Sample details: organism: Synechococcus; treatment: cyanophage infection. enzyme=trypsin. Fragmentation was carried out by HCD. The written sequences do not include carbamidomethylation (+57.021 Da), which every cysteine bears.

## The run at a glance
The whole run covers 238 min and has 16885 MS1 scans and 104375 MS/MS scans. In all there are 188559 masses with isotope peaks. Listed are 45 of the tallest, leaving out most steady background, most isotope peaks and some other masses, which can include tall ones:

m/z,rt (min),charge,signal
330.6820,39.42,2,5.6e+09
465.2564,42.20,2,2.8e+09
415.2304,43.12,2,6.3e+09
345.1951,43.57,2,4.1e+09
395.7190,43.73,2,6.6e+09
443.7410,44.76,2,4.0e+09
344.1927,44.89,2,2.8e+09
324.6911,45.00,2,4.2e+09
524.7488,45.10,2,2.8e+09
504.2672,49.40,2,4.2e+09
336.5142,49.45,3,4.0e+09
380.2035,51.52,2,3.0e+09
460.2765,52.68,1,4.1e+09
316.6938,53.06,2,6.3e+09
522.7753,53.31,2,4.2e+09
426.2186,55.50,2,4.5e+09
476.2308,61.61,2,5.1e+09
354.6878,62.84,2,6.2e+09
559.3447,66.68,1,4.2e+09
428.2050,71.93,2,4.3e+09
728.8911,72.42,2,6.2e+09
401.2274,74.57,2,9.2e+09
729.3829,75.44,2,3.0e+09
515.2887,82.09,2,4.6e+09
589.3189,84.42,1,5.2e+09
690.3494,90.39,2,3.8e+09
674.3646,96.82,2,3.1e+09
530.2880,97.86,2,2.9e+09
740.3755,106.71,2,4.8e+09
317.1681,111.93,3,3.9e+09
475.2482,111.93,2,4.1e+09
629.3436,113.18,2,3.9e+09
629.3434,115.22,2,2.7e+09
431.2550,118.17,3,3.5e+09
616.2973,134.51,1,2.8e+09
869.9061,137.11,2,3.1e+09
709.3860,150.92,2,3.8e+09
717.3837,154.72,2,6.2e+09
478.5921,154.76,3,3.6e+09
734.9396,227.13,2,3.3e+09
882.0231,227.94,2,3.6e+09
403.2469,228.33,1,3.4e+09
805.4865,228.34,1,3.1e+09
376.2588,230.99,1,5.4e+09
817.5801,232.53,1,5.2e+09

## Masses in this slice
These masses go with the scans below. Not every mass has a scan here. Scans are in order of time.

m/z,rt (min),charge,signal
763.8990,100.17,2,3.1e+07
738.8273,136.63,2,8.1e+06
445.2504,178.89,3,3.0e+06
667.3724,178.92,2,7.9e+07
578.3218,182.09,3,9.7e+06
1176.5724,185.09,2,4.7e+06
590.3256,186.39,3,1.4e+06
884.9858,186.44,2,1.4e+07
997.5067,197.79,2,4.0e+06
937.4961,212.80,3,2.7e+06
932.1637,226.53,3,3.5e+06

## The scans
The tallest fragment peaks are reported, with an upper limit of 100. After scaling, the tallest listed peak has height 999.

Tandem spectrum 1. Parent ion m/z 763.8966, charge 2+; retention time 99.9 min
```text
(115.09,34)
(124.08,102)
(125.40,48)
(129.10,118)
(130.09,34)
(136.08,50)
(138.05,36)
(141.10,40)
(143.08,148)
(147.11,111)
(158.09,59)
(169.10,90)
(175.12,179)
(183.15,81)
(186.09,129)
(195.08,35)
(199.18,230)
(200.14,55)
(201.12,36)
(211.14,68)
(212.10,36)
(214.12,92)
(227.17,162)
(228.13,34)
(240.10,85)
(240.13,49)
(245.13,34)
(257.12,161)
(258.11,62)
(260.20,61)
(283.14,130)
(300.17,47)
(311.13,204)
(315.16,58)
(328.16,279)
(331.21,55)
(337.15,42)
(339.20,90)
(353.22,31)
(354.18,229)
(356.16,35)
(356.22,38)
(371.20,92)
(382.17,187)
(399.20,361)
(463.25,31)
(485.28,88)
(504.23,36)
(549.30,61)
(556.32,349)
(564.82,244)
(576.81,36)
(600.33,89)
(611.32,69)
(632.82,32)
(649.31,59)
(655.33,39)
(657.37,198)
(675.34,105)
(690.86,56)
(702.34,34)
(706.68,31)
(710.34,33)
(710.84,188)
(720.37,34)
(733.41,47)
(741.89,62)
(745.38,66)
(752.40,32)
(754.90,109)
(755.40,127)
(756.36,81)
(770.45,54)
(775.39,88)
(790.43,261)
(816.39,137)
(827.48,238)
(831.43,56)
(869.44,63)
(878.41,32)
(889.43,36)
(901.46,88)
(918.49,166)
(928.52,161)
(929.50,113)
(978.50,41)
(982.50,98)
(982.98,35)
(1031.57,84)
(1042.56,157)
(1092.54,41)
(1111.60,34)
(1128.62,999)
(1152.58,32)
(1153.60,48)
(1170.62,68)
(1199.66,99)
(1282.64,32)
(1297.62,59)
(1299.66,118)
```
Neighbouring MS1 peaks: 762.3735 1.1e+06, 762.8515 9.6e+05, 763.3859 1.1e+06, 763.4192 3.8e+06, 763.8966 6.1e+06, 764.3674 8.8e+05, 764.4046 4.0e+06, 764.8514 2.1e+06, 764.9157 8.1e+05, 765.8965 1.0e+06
Possible identities:
1. [-17.0265]-QLGVTNRPESSLSR, fairly confident
Marked peaks: 175.12: y1; 755.40: precursor-H2O++ M+1; 754.90: precursor-H2O++; 775.39: y7; 549.30: y5; 158.09: y1-NH3; 978.50: b9; 245.13: y2-NH3; 752.40: b7
Apparently also in the isolation window: LIEQNTGLTPQGVR, charge 2, m/z 763.42; its peaks: 227.17: b2; 331.21: y3; 356.22: b3; 556.32: y5; 657.37: y6; 770.45: y7; 827.48: y8; 928.52: y9; 1042.56: y10; 1170.62: y11; 1299.66: y12

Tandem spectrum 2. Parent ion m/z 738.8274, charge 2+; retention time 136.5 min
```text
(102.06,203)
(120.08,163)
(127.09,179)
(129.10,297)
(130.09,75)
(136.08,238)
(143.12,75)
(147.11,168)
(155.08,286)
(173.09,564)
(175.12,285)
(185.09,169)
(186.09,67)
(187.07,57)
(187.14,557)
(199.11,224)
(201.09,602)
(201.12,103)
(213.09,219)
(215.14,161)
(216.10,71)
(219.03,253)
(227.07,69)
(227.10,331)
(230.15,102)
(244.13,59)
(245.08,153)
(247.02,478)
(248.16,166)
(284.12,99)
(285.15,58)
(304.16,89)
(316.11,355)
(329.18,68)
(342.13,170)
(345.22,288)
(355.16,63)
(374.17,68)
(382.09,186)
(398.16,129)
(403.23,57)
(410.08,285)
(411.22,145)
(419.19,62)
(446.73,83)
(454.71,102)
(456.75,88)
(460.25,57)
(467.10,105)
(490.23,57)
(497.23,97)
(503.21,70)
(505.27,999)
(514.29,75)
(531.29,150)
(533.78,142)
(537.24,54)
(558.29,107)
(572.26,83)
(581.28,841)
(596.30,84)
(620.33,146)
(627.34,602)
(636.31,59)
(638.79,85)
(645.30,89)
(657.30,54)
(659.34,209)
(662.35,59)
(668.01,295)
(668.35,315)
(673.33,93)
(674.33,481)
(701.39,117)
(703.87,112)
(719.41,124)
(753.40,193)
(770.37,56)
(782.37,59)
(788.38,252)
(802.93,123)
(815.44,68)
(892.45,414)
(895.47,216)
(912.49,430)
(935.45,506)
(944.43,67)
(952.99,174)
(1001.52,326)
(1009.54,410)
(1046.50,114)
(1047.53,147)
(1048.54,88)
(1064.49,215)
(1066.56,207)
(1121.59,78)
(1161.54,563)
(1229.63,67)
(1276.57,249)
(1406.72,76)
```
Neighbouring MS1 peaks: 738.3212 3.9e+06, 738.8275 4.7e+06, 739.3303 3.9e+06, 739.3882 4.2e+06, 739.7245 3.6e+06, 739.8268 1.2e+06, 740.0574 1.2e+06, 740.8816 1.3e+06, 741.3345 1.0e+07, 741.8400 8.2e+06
Possible identities:
1. AEDPEFETFYTK, confident
Marked peaks: 581.28: y9++; 201.09: b2; 173.09: a2; 1161.54: y9; 935.45: y7; 316.11: b3; 129.10: y1-H2O; 788.38: y6; 1276.57: y10; 136.08: Y immonium; 1064.49: y8; 659.34: y5; 102.06: E immonium; 342.13: int EDP; 147.11: y1; 248.16: y2; 120.08: F immonium; 411.22: y3; 558.29: y4; 230.15: y2-H2O; 638.79: y10++; 130.09: y1-NH3; 503.21: int PEFE; 374.17: int PEF; 770.37: y6-H2O

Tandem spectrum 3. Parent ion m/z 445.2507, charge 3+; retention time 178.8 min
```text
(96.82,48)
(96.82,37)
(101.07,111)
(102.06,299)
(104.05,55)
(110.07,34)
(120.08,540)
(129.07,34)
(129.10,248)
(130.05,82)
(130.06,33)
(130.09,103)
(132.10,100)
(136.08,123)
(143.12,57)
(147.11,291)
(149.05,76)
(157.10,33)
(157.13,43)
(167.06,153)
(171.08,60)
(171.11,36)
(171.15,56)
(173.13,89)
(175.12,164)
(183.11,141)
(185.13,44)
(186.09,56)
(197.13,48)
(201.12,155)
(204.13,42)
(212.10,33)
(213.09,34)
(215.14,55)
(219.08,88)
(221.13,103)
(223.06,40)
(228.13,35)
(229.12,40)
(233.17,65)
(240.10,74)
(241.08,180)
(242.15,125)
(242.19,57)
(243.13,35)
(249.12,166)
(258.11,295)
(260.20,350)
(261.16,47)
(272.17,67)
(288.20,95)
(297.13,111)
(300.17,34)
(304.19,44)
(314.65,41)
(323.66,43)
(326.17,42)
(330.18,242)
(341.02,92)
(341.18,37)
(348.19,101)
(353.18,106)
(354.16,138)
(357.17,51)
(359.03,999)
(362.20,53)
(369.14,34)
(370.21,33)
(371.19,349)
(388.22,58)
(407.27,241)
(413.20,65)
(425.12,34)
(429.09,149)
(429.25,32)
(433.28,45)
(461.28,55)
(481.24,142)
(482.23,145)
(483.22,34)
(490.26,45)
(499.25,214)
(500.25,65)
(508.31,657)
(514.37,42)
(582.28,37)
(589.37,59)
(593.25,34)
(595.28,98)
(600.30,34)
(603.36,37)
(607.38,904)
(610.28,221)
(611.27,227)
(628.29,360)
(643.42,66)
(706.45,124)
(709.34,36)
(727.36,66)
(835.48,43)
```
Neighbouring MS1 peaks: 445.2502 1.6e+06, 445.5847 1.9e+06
Possible identities:
1. QELQEVVTFLK, confident
Marked peaks: 607.38: y5; 508.31: y4; 120.08: F immonium; 628.29: b5; 260.20: y2; 371.19: b3; 102.06: E immonium; 258.11: b2; 147.11: y1; 129.10: y1-H2O; 330.18: int VTF-H2O; 407.27: y3; 611.27: b5-NH3; 610.28: b5-H2O; 499.25: b4; 241.08: b2-NH3; 249.12: int TF; 201.12: int VT; 482.23: b4-NH3; 481.24: b4-H2O; 183.11: int VT-H2O; 354.16: b3-NH3; 242.15: int LQ; 706.45: y6; 101.07: a1; 353.18: b3-H2O; 221.13: int TF-CO; 130.09: y1-NH3; 348.19: int VTF; 173.13: int VT-CO; 240.10: b2-H2O; 727.36: b6; 589.37: y5-H2O; 242.19: y2-H2O; 215.14: int EL-CO; 461.28: int VTFL; 362.20: int TFL; 357.17: int QEV; 304.19: y5++; 835.48: y7; 204.13: y3++; 229.12: int EV; 243.13: int EL; 600.30: a5

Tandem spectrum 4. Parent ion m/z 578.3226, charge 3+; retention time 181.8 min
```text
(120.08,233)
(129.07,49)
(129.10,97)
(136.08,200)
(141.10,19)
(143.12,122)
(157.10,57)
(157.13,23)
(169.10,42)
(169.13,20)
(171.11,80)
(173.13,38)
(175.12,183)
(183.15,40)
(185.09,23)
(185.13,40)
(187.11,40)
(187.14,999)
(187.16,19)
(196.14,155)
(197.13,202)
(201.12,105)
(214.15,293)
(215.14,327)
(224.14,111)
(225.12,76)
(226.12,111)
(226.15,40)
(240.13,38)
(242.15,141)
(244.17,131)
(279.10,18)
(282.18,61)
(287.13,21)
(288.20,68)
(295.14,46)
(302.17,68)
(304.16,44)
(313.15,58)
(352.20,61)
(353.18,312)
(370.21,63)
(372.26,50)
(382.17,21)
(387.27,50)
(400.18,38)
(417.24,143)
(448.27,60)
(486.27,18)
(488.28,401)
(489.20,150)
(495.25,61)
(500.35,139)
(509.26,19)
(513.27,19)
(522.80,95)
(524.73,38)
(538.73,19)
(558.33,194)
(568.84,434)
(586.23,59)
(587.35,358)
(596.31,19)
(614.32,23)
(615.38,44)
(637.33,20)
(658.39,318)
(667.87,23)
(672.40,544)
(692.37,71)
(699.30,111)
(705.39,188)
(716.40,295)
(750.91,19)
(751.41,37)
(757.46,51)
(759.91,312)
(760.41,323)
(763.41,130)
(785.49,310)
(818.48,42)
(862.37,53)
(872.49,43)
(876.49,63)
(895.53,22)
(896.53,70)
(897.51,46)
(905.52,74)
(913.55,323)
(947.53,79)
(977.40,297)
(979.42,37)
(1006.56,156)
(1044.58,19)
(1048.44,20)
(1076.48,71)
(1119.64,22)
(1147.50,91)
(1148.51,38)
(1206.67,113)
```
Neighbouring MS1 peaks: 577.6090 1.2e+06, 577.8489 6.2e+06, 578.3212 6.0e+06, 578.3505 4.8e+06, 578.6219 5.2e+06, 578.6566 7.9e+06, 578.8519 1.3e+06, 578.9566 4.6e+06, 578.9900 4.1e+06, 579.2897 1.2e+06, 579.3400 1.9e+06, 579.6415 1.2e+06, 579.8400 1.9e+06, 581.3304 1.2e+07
Possible identities:
1. TLSPQSLTSLFGEKPK, confident
Marked peaks: 187.14: a2; 215.14: b2; 760.41: y14++ M+1; 759.91: y14++; 716.40: y13++; 120.08: F immonium; 197.13: b2-H2O; 558.33: y5; 705.39: y6; 1006.56: y9; 242.15: y4-H2O++; 244.17: y2; 1206.67: y11; 129.10: y1-H2O; 905.52: y8; 302.17: b3; 313.15: int SPQ; 372.26: y3; 295.14: int SPQ-H2O; 818.48: y7; 226.15: y2-H2O; 400.18: int SPQS; 667.87: y12++; 614.32: b6; 1119.64: y10; 596.31: b6-H2O; 750.91: y14-H2O++
Apparently also in the isolation window: FGHDELYDVAVAIER, charge 3, m/z 578.62; its peaks: 175.12: y1; 304.16: y2; 417.24: y3; 488.28: y4; 586.23: b5; 587.35: y5; 658.39: y6; 757.46: y7; 862.37: b7; 872.49: y8; 977.40: b8; 1076.48: b9

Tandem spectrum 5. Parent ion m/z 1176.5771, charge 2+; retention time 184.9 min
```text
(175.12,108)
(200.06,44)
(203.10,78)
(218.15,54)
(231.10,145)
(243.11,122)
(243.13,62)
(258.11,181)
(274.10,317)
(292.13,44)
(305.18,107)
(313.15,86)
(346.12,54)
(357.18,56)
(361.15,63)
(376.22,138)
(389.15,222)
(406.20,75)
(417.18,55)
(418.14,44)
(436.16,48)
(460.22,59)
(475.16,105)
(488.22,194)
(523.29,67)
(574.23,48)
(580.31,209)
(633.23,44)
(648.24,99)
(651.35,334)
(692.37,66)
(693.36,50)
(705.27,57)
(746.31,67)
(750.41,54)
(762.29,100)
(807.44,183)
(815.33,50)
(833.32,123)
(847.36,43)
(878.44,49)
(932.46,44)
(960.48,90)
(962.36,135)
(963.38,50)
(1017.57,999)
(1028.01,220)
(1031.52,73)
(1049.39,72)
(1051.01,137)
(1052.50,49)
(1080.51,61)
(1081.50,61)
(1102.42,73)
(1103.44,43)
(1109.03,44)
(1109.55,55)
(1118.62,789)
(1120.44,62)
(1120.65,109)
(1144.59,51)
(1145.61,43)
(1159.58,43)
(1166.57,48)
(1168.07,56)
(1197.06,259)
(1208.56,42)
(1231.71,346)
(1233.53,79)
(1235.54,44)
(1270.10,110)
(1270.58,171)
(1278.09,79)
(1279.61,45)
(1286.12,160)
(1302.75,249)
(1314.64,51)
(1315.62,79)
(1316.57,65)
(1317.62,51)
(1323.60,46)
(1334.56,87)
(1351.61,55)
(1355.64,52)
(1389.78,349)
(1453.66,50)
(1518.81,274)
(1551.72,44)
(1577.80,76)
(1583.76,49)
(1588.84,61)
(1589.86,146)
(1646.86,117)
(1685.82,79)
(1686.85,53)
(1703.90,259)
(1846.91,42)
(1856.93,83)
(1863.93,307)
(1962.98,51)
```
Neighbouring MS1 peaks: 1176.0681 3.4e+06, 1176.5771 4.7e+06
Possible identities:
1. ADAMVCGGAESAITPLGVAGFASAK via the M+1 peak, confident
Marked peaks: 1017.57: y11; 1118.62: y12; 1389.78: y15; 1231.71: y13; 651.35: y7; 1863.93: y20; 1518.81: y16; 1703.90: y19; 1302.75: y14; 389.15: b4; 580.31: y6; 488.22: b5; 807.44: y9; 258.11: b3; 1589.86: y17; 376.22: y4; 962.36: b10; 833.32: b9; 1646.86: y18; 305.18: y3; 762.29: b8; 648.24: b6; 1334.56: b14; 1233.53: b13; 1102.42: b12-H2O; 1049.39: b11; 523.29: y5; 1316.57: b14-H2O; 361.15: a4; 1120.44: b12; 460.22: a5; 705.27: b7; 417.18: int DAMV; 218.15: y2; 346.12: int CGGA; 750.41: y8; 1686.85: y19-NH3; 1962.98: y21; 815.33: b9-H2O; 932.46: y20++; 1846.91: y20-NH3

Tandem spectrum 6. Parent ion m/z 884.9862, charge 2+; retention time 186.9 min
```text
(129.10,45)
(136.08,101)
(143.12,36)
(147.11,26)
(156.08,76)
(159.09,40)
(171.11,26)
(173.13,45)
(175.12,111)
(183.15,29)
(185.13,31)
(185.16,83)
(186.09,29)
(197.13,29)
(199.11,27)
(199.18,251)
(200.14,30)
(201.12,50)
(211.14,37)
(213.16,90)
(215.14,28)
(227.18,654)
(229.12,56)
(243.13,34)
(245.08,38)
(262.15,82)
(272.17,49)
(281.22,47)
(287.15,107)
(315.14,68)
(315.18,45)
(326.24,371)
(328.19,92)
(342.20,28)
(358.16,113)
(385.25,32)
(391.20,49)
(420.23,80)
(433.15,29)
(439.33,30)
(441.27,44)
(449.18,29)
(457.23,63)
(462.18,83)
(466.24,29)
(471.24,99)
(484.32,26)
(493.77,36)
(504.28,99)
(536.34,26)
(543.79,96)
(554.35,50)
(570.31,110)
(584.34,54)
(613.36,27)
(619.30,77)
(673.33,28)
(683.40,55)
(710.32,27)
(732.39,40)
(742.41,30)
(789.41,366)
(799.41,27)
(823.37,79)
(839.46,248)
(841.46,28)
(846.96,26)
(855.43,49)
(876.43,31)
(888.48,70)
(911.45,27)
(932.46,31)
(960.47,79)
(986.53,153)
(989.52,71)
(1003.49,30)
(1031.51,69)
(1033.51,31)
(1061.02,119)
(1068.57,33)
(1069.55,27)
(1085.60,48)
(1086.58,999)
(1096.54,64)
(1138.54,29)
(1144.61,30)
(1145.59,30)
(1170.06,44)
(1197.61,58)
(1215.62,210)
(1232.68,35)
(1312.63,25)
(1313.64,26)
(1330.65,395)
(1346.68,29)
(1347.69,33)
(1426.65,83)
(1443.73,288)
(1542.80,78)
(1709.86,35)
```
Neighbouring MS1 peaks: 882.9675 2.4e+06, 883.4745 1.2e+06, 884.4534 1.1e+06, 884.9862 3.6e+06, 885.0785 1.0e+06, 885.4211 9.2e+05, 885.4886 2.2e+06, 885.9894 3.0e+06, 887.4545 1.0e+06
Possible identities:
1. LLVLDEPTVGLDIESR, confident
Marked peaks: 1086.58: y10; 227.18: b2; 1330.65: y12; 326.24: b3; 789.41: y7; 1443.73: y13; 199.18: a2; 1215.62: y11; 358.16: int LDE; 175.12: y1; 504.28: y4; 471.24: int LDIE; 543.79: y10++; 328.19: int VLD; 213.16: int LV; 185.16: int LV-CO; 262.15: y2; 1542.80: y14; 619.30: y5; 989.52: y9; 888.48: y8; 457.23: int VLDE; 1197.61: y11-H2O; 229.12: int LD; 683.40: b6; 554.35: b5; 201.12: int TV; 391.20: y3; 173.13: int TV-CO; 441.27: int LVLD; 732.39: y6; 245.08: int DE; 143.12: int GL-CO; 243.13: int IE; 1068.57: y10-H2O; 439.33: b4; 342.20: int LDI; 215.14: int IE-CO; 1069.55: y10-NH3; 199.11: int PT; 171.11: int GL; 536.34: b5-H2O; 1313.64: y12-H2O M+1; 1312.63: y12-H2O

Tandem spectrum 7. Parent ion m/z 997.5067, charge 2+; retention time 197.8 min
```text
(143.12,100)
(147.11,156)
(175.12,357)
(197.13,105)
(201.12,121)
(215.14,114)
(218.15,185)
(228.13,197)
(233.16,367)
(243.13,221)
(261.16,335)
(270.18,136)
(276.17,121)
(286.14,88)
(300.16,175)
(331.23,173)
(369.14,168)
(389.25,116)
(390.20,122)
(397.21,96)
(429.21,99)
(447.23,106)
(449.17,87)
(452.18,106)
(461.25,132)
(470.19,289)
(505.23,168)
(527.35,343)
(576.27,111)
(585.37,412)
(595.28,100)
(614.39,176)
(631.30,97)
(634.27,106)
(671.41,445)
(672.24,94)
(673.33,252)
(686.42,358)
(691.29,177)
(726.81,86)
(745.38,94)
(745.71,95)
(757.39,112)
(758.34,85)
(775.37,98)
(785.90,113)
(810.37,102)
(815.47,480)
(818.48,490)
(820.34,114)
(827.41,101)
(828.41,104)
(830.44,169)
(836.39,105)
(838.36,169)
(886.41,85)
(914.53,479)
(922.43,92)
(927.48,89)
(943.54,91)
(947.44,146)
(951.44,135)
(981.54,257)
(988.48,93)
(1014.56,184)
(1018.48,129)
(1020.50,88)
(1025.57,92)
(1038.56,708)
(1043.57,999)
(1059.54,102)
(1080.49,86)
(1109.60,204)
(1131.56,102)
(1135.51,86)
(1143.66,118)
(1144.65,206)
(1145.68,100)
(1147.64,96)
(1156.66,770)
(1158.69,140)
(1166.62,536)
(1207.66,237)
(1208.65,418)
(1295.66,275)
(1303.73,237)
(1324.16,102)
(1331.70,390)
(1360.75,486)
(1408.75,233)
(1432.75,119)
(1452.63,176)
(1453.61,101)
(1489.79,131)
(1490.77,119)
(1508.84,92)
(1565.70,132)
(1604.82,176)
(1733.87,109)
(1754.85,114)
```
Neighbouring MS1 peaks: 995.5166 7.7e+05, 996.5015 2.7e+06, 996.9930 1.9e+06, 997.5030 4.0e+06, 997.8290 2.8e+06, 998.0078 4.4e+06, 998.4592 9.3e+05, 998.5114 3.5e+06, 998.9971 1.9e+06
Possible identities:
1. FLEDEGFIEVETPVLTR, confident
Marked peaks: 1043.57: y9; 1156.66: y10; 1360.75: y12; 815.47: y7; 914.53: y8; 585.37: y5; 233.16: a2; 686.42: y6; 175.12: y1; 261.16: b2; 1303.73: y11; 691.29: b6; 1604.82: y14; 838.36: b7; 505.23: b4; 951.44: b8; 1489.79: y13; 390.20: b3; 276.17: y2; 389.25: y3; 1733.87: y15; 447.23: int EGFI; 634.27: b5; 810.37: a7; 449.17: int DEGF; 1080.49: b9

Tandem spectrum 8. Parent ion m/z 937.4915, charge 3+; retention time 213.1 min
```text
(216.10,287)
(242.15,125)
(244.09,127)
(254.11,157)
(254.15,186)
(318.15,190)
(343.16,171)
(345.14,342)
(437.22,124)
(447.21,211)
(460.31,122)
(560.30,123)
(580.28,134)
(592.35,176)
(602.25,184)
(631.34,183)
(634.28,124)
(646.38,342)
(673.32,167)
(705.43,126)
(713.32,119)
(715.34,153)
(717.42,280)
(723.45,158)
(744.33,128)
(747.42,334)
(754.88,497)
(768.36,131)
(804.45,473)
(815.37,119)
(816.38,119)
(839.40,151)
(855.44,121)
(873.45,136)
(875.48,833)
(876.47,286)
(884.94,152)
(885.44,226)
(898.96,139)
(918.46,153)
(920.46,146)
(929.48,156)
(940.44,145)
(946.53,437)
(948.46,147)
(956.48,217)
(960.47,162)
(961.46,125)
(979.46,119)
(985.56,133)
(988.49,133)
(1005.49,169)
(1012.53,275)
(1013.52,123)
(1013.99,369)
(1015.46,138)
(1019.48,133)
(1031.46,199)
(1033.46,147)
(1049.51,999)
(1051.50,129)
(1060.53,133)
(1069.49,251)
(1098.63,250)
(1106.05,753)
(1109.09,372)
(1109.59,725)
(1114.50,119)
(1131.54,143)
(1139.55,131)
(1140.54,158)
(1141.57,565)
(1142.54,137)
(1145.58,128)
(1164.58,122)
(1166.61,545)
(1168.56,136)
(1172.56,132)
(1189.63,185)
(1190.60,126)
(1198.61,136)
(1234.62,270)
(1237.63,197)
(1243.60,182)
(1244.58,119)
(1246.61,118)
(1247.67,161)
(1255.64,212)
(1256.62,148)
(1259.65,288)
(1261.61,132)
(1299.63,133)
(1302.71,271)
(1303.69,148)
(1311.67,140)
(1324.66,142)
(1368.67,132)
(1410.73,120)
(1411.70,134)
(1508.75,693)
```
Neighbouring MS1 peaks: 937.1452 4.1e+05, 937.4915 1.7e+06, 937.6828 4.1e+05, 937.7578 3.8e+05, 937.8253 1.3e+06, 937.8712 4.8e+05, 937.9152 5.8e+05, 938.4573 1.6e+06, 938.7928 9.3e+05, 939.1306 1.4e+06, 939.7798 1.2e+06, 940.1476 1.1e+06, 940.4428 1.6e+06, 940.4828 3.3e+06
Possible identities:
1. LSAPIAGIVYGM[+15.9949]IPSSAGYAASAGETLVK, confident
Marked peaks: 875.48: y9; 1109.59: y11; 1508.75: y16; 1166.61: y12; 754.88: y16++; 804.45: y8; 946.53: y10; 345.14: int SAGE; 646.38: y6; 216.10: int SAG; 717.42: y7; 1302.71: b13; 885.44: y18++ M+1; 1237.63: y13; 318.15: int GM[+15.9949]I; 254.15: b3-H2O; 1189.63: b12; 592.35: b7-H2O; 343.16: int PSSA; 723.45: b8; 929.48: y10-NH3; 884.94: y18++; 1324.66: y14; 1411.70: y15; 985.56: b10; 705.43: b8-H2O; 242.15: int IAG; 460.31: y4

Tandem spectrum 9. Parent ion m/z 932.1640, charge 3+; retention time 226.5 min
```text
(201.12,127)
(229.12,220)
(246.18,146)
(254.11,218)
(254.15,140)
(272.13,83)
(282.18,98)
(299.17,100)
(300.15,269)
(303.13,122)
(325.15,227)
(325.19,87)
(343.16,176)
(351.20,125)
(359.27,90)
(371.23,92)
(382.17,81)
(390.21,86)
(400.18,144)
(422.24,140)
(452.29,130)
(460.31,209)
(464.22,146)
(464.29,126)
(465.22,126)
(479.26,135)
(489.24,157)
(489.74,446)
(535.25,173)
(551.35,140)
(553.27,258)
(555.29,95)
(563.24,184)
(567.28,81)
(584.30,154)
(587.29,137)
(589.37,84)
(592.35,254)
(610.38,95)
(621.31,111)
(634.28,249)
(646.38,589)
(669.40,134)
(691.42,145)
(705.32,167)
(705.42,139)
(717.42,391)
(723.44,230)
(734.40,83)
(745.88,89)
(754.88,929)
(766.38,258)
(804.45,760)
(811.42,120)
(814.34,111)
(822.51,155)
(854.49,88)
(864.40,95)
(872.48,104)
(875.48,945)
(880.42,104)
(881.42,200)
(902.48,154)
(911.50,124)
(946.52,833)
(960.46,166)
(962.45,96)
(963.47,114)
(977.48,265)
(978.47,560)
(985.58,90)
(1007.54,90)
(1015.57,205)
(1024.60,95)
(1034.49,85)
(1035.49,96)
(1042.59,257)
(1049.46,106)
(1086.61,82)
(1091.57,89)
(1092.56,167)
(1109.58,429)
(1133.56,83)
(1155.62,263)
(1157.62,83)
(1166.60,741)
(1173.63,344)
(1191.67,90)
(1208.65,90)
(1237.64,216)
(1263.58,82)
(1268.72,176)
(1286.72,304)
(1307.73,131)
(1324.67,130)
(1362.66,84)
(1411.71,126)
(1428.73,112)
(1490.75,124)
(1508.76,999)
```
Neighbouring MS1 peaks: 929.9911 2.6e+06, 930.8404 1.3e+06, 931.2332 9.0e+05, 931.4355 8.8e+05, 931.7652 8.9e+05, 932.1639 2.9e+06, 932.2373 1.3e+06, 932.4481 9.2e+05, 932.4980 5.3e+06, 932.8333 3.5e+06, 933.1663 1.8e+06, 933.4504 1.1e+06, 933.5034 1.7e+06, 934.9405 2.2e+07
Relative to scan 8, this peptide measures about 15.98 Da lighter. Recurring here: that scan's y10, y11, y12, y13, y14, y15, y16 and y16++. Moved by the same mass: that scan's b12 to 1173.63, b13 to 1286.72.
Possible identities:
1. LSAPIAGIVYGMIPSSAGYAASAGETLVK, confident
Marked peaks: 1508.76: y16; 875.48: y9; 754.88: y16++; 946.52: y10; 804.45: y8; 1166.60: y12; 646.38: y6; 978.47: y20-NH3++; 1109.58: y11; 717.42: y7; 1173.63: b12; 1286.72: b13; 1155.62: b12-H2O; 1042.59: b11; 592.35: b7-H2O; 723.44: b8; 254.11: int PSS-H2O; 1237.64: y13; 460.31: y4; 563.24: int PSSAGY; 1268.72: b13-H2O; 343.16: int PSSA; 1092.56: y11-NH3; 822.51: b9; 246.18: y2; 400.18: int PSSAG; 551.35: int PIAGIV; 254.15: b3-H2O; 1324.67: y14; 452.29: int PIAGI; 201.12: b2; 1411.71: y15; 464.29: b5-H2O; 465.22: int YGMI; 351.20: b4-H2O; 1490.75: y16-H2O; 811.42: y17++; 282.18: int API; 555.29: y11++; 359.27: y3; 1091.57: y11-H2O; 745.88: y16-H2O++; 272.13: int PSS

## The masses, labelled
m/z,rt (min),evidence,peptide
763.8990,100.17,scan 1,[-17.0265]-QLGVTNRPESSLSR
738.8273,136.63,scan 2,AEDPEFETFYTK
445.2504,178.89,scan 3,QELQEVVTFLK
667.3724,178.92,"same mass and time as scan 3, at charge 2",QELQEVVTFLK
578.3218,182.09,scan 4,TLSPQSLTSLFGEKPK
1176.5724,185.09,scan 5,ADAMVCGGAESAITPLGVAGFASAK via the M+1 peak
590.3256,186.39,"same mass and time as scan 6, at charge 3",LLVLDEPTVGLDIESR
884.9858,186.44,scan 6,LLVLDEPTVGLDIESR
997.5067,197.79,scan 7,FLEDEGFIEVETPVLTR
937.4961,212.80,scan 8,LSAPIAGIVYGM[+15.9949]IPSSAGYAASAGETLVK
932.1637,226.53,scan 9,LSAPIAGIVYGMIPSSAGYAASAGETLVK